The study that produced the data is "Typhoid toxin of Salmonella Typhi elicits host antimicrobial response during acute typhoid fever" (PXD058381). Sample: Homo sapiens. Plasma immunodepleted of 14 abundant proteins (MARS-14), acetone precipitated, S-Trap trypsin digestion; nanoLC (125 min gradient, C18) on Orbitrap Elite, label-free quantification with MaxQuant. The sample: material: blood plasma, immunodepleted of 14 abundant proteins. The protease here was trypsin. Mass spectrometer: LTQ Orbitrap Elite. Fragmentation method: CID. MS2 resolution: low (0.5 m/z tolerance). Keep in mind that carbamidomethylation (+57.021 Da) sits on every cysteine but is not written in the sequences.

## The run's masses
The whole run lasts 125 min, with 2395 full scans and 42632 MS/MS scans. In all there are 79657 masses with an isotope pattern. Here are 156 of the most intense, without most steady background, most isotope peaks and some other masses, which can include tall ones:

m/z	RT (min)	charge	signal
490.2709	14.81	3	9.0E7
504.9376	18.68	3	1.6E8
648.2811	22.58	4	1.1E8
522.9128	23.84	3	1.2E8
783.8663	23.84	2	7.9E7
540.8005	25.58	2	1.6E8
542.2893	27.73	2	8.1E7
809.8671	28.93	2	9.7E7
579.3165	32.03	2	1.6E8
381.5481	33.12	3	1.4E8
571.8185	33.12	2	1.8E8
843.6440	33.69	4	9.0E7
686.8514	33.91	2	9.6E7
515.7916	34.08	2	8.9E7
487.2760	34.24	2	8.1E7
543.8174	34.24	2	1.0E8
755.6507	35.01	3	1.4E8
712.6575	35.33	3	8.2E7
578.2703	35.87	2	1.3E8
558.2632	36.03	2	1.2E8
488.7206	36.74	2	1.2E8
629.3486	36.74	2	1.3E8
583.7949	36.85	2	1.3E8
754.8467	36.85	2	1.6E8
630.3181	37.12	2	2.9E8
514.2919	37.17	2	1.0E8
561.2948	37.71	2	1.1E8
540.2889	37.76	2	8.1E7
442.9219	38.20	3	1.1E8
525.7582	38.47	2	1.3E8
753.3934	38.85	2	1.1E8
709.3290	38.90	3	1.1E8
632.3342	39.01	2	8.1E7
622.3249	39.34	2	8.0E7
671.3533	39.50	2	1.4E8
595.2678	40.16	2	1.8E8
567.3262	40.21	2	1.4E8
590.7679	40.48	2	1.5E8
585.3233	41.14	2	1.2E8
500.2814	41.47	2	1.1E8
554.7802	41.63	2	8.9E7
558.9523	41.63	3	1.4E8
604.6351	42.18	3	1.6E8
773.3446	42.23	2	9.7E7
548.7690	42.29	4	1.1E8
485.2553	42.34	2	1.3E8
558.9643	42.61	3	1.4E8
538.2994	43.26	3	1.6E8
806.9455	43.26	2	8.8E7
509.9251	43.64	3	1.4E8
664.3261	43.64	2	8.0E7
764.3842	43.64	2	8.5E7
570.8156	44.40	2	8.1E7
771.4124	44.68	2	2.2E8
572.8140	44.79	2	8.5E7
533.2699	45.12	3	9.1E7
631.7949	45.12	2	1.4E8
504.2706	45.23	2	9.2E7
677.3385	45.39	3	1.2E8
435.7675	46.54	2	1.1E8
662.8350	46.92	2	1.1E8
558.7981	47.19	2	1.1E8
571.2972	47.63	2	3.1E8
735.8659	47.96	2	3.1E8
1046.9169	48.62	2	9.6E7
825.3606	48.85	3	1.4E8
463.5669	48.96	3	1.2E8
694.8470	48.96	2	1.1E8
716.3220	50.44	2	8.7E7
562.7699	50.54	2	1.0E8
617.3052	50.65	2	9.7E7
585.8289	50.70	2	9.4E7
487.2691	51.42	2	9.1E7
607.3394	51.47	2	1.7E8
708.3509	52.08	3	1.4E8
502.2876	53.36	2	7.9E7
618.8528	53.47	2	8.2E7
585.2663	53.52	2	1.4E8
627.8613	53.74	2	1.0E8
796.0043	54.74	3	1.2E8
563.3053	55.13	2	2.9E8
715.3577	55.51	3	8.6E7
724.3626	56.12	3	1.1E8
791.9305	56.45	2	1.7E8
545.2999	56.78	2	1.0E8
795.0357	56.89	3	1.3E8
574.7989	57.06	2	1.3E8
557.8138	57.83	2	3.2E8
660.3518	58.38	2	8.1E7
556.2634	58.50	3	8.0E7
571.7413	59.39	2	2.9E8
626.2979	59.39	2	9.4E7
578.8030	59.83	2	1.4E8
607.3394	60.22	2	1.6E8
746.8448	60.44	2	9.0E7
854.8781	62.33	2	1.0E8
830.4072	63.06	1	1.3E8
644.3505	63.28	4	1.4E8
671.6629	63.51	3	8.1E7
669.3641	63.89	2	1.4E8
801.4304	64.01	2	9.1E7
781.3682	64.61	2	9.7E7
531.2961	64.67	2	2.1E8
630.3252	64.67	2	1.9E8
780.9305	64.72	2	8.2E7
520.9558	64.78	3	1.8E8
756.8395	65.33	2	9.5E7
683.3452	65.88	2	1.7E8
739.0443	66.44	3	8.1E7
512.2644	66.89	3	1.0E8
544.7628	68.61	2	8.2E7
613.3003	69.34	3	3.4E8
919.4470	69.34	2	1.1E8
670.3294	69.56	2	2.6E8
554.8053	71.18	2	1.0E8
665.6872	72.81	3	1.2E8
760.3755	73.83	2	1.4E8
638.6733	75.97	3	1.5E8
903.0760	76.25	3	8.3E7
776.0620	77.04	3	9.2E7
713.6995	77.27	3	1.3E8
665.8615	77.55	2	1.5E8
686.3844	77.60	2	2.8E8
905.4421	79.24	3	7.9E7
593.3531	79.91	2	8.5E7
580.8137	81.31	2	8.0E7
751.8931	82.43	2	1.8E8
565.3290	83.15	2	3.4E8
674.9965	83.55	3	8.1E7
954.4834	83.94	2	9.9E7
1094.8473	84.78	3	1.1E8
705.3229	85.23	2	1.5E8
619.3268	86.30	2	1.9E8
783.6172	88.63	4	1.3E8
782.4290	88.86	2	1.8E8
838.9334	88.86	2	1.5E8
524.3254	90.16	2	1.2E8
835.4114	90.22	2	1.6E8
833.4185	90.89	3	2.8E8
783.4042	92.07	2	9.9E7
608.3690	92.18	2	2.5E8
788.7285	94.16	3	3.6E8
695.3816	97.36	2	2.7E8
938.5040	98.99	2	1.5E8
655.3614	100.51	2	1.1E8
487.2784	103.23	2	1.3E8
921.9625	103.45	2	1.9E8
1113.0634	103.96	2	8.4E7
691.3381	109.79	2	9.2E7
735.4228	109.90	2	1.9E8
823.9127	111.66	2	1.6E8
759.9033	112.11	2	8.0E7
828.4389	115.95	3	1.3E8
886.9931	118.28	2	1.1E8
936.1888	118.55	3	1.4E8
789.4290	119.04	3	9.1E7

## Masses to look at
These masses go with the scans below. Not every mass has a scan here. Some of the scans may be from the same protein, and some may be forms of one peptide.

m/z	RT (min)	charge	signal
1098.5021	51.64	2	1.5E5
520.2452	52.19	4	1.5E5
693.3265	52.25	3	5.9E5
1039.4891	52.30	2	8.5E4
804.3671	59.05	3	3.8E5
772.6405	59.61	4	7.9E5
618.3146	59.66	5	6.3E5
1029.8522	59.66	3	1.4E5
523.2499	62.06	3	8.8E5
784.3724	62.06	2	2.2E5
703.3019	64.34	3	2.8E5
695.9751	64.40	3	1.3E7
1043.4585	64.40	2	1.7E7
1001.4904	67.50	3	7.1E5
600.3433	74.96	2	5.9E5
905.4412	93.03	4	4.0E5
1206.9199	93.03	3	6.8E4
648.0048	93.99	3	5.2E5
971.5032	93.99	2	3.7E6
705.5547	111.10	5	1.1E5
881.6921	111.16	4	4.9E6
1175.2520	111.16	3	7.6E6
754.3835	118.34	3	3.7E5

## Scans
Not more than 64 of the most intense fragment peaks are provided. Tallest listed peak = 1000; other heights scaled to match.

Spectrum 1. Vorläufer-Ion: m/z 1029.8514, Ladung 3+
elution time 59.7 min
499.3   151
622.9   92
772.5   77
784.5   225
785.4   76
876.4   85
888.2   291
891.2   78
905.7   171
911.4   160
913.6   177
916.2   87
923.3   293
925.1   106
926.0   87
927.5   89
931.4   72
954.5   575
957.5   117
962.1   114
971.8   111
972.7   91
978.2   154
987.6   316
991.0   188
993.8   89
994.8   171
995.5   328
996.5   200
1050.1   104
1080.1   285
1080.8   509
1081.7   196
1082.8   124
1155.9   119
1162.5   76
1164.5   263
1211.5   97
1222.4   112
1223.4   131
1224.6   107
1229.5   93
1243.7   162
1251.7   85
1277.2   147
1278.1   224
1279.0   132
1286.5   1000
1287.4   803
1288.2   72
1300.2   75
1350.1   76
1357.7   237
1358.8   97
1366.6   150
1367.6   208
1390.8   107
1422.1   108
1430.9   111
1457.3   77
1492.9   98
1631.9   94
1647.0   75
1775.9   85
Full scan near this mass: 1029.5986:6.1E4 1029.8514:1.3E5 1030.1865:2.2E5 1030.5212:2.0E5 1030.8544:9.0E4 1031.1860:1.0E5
What each peak is: {"b4-H2O": 499.3, "y6": 784.5, "y6 isotope": 785.4, "y15^2+": 888.2, "y23^3+": 911.4, "b16^2+": 923.3, "b8-H2O": 927.5, "b17-H2O^2+": 995.5, "y9": 1080.8, "y9 isotope": 1081.7, "y20^2+": 1164.5, "y10": 1243.7, "b22^2+": 1251.7, "y22^2+": 1286.5, "y11": 1357.7, "y11 isotope": 1358.8, "y23^2+": 1366.6, "b14": 1631.9}
Putative IDs:
- EVKCPFPSRPDNGFVNYPAKPTLYYK - very likely, 90%

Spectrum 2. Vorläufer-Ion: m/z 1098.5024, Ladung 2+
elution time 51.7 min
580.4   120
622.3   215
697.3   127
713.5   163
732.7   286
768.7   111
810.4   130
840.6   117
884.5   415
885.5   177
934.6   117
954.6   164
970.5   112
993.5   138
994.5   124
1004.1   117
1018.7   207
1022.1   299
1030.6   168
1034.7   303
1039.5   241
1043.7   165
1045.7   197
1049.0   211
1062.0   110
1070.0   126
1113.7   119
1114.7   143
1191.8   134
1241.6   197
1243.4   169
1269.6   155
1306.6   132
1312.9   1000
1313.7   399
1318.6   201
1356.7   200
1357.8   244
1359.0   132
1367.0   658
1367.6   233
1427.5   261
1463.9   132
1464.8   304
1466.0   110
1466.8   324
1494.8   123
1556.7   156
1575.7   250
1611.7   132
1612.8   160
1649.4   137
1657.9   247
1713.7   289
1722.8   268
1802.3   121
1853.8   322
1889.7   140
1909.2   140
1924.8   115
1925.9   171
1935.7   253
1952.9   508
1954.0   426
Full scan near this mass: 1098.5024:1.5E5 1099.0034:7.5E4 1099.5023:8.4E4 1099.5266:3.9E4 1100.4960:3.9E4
What each peak is: {"b5-H2O": 622.3, "y8": 840.6, "b7": 884.5, "b7 isotope": 885.5, "y17^2+": 954.6, "y18^2+": 1034.7, "y10": 1113.7, "y11": 1241.6, "y12": 1312.9, "b11": 1356.7, "y14": 1556.7, "b14": 1611.7, "b14 isotope": 1612.8, "y15": 1657.9, "b16": 1853.8, "b17": 1952.9, "b17 isotope": 1954.0}
Putative IDs:
- KCSYTEDAQCID(-h2o)GTIEVPK - toss-up, 50%
- KCSYTEDAQCIDGT(-h2o)IEVPK - long shot, 30%
- KCSYTEDAQCIDGTIE(-h2o)VPK - long shot, 5%
The site of the modification is ambiguous.

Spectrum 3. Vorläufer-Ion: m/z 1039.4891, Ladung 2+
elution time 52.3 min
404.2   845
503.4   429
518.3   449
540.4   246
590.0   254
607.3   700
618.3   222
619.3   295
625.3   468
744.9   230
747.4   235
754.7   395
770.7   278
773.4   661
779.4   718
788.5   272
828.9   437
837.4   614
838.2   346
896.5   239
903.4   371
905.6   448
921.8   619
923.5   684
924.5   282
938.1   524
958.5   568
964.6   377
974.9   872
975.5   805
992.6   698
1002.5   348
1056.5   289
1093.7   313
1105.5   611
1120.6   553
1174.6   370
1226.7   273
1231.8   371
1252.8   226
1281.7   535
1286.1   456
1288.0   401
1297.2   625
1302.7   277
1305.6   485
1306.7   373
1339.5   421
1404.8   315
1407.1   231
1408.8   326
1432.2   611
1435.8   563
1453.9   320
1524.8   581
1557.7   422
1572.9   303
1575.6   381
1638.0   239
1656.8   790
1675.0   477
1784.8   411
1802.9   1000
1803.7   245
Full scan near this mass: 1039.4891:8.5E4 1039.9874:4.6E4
What each peak is: {"y3": 404.2, "y4": 503.4, "b6-H2O": 607.3, "y5": 618.3, "b6": 625.3, "b14^2+": 788.5, "b8": 958.5, "y9": 992.6, "y10": 1120.6, "b11": 1302.7, "y11": 1306.7, "y12": 1453.9, "y13": 1524.8, "b14": 1575.6, "y14": 1638.0, "b15": 1675.0, "b16": 1802.9}
Putative IDs:
- EHSSLAFWKTDASDVKPC - near certain, 99%

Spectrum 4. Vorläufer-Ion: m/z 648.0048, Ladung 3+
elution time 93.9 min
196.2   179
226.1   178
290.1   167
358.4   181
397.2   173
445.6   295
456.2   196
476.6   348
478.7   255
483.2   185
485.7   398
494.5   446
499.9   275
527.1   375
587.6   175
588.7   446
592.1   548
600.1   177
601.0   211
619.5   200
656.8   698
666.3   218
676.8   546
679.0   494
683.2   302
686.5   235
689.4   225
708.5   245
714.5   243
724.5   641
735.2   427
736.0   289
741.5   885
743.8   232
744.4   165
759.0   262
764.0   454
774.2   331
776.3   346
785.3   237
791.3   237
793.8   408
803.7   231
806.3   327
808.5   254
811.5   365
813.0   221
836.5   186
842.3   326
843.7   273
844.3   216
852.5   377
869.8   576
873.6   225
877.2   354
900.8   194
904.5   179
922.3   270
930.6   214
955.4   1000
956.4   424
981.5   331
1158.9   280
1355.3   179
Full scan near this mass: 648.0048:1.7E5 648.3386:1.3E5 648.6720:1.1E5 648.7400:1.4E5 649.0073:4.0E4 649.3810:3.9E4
What each peak is: {"b2": 290.1, "y8^2+": 445.6, "y4": 456.2, "y9^2+": 494.5, "b9^2+": 527.1, "b10^2+ or y11-NH3^2+": 600.1, "y12^2+": 666.3, "y13^2+": 714.5, "b13^2+": 743.8, "b14^2+": 793.8, "b7": 842.3, "b8": 955.4, "b8 isotope": 956.4}
Putative IDs:
- (fo)-TCPKPDDLPFSTVVPLK - very likely, 85%
- something unlisted - long shot, 15%

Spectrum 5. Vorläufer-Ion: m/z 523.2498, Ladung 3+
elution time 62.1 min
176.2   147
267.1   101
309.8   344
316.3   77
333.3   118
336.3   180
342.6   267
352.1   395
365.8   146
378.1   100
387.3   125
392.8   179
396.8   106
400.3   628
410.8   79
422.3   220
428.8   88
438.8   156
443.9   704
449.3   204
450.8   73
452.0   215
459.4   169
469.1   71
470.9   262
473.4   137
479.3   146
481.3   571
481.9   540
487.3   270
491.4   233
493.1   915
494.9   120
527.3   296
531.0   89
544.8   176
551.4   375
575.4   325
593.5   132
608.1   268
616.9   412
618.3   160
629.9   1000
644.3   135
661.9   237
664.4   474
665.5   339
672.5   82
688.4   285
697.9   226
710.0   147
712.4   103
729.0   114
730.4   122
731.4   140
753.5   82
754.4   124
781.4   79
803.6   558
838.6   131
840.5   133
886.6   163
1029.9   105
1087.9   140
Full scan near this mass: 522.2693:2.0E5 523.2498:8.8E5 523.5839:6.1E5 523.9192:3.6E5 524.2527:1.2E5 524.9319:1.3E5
What each peak is: {"y2-NH3": 316.3, "y2": 333.3, "b2": 336.3, "b5^2+": 365.8, "b6-H2O^2+": 400.3, "y7-H2O^2+": 410.8, "b7-H2O^2+": 443.9, "b9^2+": 544.8, "y4": 551.4, "y10^2+": 616.9, "b10^2+": 618.3, "y5": 664.4, "b5-H2O": 712.4, "b5": 730.4, "y7": 838.6}
Putative IDs:
- (fo)-CFKEHSSLAFWK - very likely, 85%
- something unlisted - long shot, 15%

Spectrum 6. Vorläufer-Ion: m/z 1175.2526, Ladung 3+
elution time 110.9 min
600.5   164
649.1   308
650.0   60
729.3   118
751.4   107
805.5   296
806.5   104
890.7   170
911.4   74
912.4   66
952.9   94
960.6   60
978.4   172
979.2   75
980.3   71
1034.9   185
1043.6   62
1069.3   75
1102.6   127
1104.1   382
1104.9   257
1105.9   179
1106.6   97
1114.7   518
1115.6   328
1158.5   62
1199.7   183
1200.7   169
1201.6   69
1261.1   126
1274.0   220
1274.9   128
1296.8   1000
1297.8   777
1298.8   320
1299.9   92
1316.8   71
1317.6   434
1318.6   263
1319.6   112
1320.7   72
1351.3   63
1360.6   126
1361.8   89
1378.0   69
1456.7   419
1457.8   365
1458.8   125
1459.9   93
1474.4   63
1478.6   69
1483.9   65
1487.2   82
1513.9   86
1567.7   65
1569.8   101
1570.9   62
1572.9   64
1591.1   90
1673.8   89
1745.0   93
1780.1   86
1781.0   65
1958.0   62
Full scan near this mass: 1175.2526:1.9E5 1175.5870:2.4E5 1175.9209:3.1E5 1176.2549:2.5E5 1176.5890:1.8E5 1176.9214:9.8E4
What each peak is: {"y11^2+": 600.5, "y12^2+": 649.1, "y7": 805.5, "y7 isotope": 806.5, "y16^2+": 890.7, "b8-H2O": 960.6, "b8": 978.4, "b8 isotope": 979.2, "b18^2+": 1034.9, "y10": 1102.6, "y20^2+": 1104.1, "b19^2+": 1114.7, "y11": 1199.7, "y11 isotope": 1200.7, "y23^2+": 1274.0, "y12": 1296.8, "y12 isotope": 1297.8, "b11": 1317.6, "b11 isotope": 1318.6, "b24-H2O^2+": 1351.3, "b24^2+": 1360.6, "y13": 1456.7, "y13 isotope": 1457.8, "y26^2+": 1474.4, "b13": 1513.9, "y14": 1569.8, "y14 isotope": 1570.9, "b14": 1673.8, "y16": 1780.1, "y16 isotope": 1781.0}
Putative IDs:
- CTEEGKWSPELPVCAPIICPPPSIPTFATLR - near certain, 99%

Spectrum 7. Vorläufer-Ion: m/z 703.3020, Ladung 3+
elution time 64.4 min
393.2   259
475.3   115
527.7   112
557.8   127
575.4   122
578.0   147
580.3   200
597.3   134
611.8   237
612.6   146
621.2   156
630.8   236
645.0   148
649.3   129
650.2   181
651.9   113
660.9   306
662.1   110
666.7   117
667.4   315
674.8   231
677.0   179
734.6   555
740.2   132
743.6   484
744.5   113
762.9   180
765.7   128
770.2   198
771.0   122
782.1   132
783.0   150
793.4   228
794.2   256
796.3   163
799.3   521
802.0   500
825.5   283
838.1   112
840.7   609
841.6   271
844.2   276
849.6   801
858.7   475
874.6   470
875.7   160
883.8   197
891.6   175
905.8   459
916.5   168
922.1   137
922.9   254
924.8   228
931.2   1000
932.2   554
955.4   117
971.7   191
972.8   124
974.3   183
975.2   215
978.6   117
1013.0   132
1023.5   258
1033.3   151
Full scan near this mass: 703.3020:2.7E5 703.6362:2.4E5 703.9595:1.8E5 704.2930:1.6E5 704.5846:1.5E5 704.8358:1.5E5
What each peak is: {"y11^2+": 630.8, "y13^2+": 734.6, "y7": 743.6, "y7 isotope": 744.5, "y14^2+": 799.3, "y15^2+ or b7": 849.6, "y8": 858.7, "b15-H2O^2+": 874.6, "b15^2+": 883.8, "y16^2+": 931.2, "y9": 971.7, "y9 isotope": 972.8}
Putative IDs:
- CSYTEDAQCIDGTIEVPK with a sodium ion in place of a proton (+21.982 Da) (unlocalised) - toss-up, 40%
- something unlisted - toss-up, 60%

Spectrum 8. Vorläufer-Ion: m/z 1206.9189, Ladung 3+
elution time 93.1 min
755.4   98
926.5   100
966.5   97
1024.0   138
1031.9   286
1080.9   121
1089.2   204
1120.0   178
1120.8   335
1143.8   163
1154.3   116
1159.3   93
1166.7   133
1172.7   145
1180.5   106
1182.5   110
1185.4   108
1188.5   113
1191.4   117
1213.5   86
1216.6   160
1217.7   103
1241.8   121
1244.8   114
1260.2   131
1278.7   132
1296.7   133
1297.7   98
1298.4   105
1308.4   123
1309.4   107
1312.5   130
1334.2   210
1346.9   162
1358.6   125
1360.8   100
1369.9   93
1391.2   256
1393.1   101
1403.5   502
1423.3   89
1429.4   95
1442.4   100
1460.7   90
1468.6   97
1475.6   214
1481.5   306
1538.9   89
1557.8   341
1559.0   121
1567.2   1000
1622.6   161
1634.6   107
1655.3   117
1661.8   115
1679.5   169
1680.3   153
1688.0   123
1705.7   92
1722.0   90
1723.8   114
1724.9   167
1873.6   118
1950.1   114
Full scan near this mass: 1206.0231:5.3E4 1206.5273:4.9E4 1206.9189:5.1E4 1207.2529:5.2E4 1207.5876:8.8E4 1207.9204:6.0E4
What each peak is: {"y15^2+": 926.5, "y17^2+": 1031.9, "y18^2+": 1080.9, "y29^3+": 1120.0, "b20^2+": 1154.3, "y22^2+": 1298.4, "y11": 1312.5, "y23^2+": 1346.9, "y24^2+": 1403.5, "y25^2+": 1460.7, "y12": 1475.6, "b26^2+": 1481.5, "b14": 1557.8, "b14 isotope": 1559.0, "y27^2+": 1567.2, "y13": 1622.6, "y29^2+": 1679.5, "y14-H2O": 1705.7, "y14": 1723.8}
Putative IDs:
- TCPKPDDLPFSTVVPLKTFYEPGEEITYSCK - near certain, 99%

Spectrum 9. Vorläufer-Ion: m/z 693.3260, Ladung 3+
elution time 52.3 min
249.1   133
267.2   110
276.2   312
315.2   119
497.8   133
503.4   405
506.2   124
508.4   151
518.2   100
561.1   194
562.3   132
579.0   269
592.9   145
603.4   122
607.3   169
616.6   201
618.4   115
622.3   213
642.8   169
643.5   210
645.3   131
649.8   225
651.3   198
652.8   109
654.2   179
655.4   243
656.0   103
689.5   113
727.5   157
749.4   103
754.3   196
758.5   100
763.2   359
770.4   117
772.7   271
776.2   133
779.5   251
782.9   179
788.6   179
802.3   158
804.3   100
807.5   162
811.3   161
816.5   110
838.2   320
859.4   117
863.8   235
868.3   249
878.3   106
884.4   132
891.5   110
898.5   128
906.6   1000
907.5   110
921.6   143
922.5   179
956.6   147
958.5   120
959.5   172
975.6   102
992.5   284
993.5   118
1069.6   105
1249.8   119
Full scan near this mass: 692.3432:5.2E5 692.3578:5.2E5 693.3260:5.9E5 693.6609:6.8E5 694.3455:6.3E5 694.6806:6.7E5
The same neutral mass as scan 3, at another charge and at about the same time. Recurring here: scan 3's b8, b14^2+, y4, y5 and y9.
What each peak is: {"b2-H2O": 249.1, "b2": 267.2, "y2": 276.2, "y4": 503.4, "y10^2+": 561.1, "b6-H2O": 607.3, "y5": 618.4, "y11^2+": 654.2, "y12^2+": 727.5, "y13^2+": 763.2, "b14^2+": 788.6, "b15^2+": 838.2, "y8": 891.5, "y16^2+": 906.6, "b8": 958.5, "y9": 992.5, "y9 isotope": 993.5}
Putative IDs:
- EHSSLAFWKTDASDVKPC - near certain, 99%

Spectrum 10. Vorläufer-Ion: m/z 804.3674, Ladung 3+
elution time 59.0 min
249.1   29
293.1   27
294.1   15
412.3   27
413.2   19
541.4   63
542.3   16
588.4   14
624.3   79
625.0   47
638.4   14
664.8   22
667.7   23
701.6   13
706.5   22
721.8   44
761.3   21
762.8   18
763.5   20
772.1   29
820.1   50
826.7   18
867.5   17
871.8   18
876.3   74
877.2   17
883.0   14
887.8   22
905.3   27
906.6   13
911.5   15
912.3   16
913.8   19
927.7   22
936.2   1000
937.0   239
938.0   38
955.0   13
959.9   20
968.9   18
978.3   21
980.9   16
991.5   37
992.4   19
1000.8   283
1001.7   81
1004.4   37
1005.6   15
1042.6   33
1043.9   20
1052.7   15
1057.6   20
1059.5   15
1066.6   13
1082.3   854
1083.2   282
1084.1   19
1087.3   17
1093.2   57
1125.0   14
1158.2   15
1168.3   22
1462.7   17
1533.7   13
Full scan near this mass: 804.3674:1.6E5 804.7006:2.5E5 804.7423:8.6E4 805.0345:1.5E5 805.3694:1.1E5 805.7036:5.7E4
What each peak is: none made
Putative IDs: none found

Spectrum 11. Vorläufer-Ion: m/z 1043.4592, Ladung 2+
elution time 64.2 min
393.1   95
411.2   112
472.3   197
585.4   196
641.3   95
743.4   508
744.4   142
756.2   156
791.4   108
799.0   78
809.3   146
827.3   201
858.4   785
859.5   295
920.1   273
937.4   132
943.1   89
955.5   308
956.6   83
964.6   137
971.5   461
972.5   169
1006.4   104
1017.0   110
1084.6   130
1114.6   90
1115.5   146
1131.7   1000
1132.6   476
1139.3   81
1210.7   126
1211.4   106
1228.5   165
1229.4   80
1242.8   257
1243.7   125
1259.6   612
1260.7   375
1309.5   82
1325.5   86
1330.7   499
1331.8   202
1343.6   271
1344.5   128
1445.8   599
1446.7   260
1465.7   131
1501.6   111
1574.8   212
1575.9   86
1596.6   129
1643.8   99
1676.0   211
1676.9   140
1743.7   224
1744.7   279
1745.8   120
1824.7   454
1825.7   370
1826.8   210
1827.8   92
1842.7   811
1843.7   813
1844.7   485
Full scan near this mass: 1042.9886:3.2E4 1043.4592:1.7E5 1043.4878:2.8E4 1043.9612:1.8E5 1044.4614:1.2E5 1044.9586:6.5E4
What each peak is: {"b3-H2O": 393.1, "b3": 411.2, "y4": 472.3, "y5": 585.4, "b5": 641.3, "y7": 743.4, "y7 isotope": 744.4, "b6": 756.2, "b7-H2O": 809.3, "b7": 827.3, "y8": 858.4, "y8 isotope": 859.5, "y16^2+": 920.1, "b8-H2O": 937.4, "b8": 955.5, "b8 isotope": 956.6, "y9": 971.5, "y9 isotope": 972.5, "y10-NH3": 1114.6, "b9": 1115.5, "y10": 1131.7, "y10 isotope": 1132.6, "b10-NH3": 1211.4, "b10": 1228.5, "b10 isotope": 1229.4, "y11": 1259.6, "y11 isotope": 1260.7, "b11-H2O": 1325.5, "y12": 1330.7, "y12 isotope": 1331.8, "b11": 1343.6, "b11 isotope": 1344.5, "y13": 1445.8, "y13 isotope": 1446.7, "b13": 1501.6, "y14": 1574.8, "y14 isotope": 1575.9, "b14-H2O": 1596.6, "y15": 1676.0, "y15 isotope": 1676.9, "b15": 1743.7, "b15 isotope": 1744.7, "b16-H2O": 1824.7, "b16-H2O isotope": 1825.7, "b16": 1842.7, "b16 isotope": 1843.7}
Putative IDs:
- CSYTEDAQCIDGTIEVPK - near certain, 99%

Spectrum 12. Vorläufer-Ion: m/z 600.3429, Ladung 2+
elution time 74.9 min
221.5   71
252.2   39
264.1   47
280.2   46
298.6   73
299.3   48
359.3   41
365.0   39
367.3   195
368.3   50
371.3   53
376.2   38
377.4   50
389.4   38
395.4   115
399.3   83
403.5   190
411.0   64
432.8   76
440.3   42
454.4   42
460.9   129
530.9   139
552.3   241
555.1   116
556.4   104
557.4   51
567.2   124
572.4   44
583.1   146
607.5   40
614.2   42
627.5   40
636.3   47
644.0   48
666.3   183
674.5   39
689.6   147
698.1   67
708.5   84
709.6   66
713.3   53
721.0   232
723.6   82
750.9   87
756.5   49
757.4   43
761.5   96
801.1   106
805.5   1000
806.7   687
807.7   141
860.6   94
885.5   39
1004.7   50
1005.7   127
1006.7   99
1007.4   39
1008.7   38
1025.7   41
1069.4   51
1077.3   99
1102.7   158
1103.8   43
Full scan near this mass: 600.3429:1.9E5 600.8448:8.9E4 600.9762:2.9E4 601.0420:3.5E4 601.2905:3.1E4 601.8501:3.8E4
What each peak is: {"a4": 367.3, "y3-H2O": 371.3, "b4-H2O": 377.4, "y3": 389.4, "b4": 395.4, "y7^2+": 403.5, "y5": 607.5, "y6": 708.5, "y7": 805.5, "y9": 1005.7, "y9 isotope": 1006.7, "b10": 1025.7, "y10": 1102.7, "y10 isotope": 1103.8}
Putative IDs:
- PPSIPTFATLR - near certain, 99%

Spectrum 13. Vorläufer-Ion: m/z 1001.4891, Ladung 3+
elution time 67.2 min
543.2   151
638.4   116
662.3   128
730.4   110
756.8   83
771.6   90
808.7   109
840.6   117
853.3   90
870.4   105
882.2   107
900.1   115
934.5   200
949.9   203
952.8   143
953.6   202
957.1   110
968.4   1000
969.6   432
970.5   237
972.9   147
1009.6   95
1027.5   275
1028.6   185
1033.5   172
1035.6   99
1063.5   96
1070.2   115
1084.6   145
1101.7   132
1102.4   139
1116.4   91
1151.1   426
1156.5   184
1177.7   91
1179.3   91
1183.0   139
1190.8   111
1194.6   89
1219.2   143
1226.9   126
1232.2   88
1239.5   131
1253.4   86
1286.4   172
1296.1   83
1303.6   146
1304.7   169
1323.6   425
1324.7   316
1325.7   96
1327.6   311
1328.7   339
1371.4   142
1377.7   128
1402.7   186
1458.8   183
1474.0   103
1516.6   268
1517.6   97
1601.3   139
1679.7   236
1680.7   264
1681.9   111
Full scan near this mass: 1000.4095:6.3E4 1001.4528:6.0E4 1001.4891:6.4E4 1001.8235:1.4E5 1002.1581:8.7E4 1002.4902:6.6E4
What each peak is: {"y11^2+": 662.3, "b14^2+": 840.6, "b7-NH3": 853.3, "b7": 870.4, "y16^2+ or b24^3+": 952.8, "b8-NH3": 968.4, "y17^2+ or y8-H2O": 1009.6, "y8": 1027.5, "y8 isotope": 1028.6, "b10": 1156.5, "b11": 1303.6, "y11": 1323.6, "y11 isotope": 1324.7, "b23^2+": 1371.4, "b12": 1402.7, "b13": 1516.6, "b13 isotope": 1517.6, "b14": 1679.7, "b14 isotope": 1680.7}
Putative IDs:
- (fo)-CPFPSRPDNGFVNYPAKPTLYYKDK - long shot, 30%
- something unlisted - likely, 70%

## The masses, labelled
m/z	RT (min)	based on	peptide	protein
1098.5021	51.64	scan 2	KCSYTEDAQCID(-h2o)GTIEVPK (site uncertain)	APOH
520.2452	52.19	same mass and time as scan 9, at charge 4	EHSSLAFWKTDASDVKPC	APOH
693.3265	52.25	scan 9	EHSSLAFWKTDASDVKPC	APOH
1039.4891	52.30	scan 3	EHSSLAFWKTDASDVKPC	APOH
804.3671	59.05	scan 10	unlabelled	-
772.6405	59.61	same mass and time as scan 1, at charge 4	EVKCPFPSRPDNGFVNYPAKPTLYYK	APOH
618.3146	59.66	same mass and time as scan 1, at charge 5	EVKCPFPSRPDNGFVNYPAKPTLYYK	APOH
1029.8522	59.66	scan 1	EVKCPFPSRPDNGFVNYPAKPTLYYK	APOH
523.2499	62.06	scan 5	(fo)-CFKEHSSLAFWK	APOH
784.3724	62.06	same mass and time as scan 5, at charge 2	(fo)-CFKEHSSLAFWK	APOH
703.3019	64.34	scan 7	CSYTEDAQCIDGTIEVPK and a sodium ion in place of a proton (+21.982 Da), position not fixed by the fragments (only a guess)	APOH, if the peptide is right
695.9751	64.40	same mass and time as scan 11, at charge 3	CSYTEDAQCIDGTIEVPK	APOH
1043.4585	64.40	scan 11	CSYTEDAQCIDGTIEVPK	APOH
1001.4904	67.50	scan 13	(fo)-CPFPSRPDNGFVNYPAKPTLYYKDK (only a guess)	APOH, if the peptide is right
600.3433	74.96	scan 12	PPSIPTFATLR	APOH
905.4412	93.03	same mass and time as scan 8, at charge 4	TCPKPDDLPFSTVVPLKTFYEPGEEITYSCK	APOH
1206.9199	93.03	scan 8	TCPKPDDLPFSTVVPLKTFYEPGEEITYSCK	APOH
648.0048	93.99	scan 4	(fo)-TCPKPDDLPFSTVVPLK	APOH
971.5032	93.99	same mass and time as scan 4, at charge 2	(fo)-TCPKPDDLPFSTVVPLK	APOH
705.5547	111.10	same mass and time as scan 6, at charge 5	CTEEGKWSPELPVCAPIICPPPSIPTFATLR	APOH
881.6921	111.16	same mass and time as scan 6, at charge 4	CTEEGKWSPELPVCAPIICPPPSIPTFATLR	APOH
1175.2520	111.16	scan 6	CTEEGKWSPELPVCAPIICPPPSIPTFATLR	APOH
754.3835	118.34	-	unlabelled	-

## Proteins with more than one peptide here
- Scans 1, 2, 3, 4, 5, 6, 8, 9, 11 and 12: 9 peptides of Beta-2-glycoprotein 1 (APOH, P02749). These scans cover residues 22-52, 124-154, 202-227 and 306-345 of its 345 residues. Scans 7 and 13 may belong here too.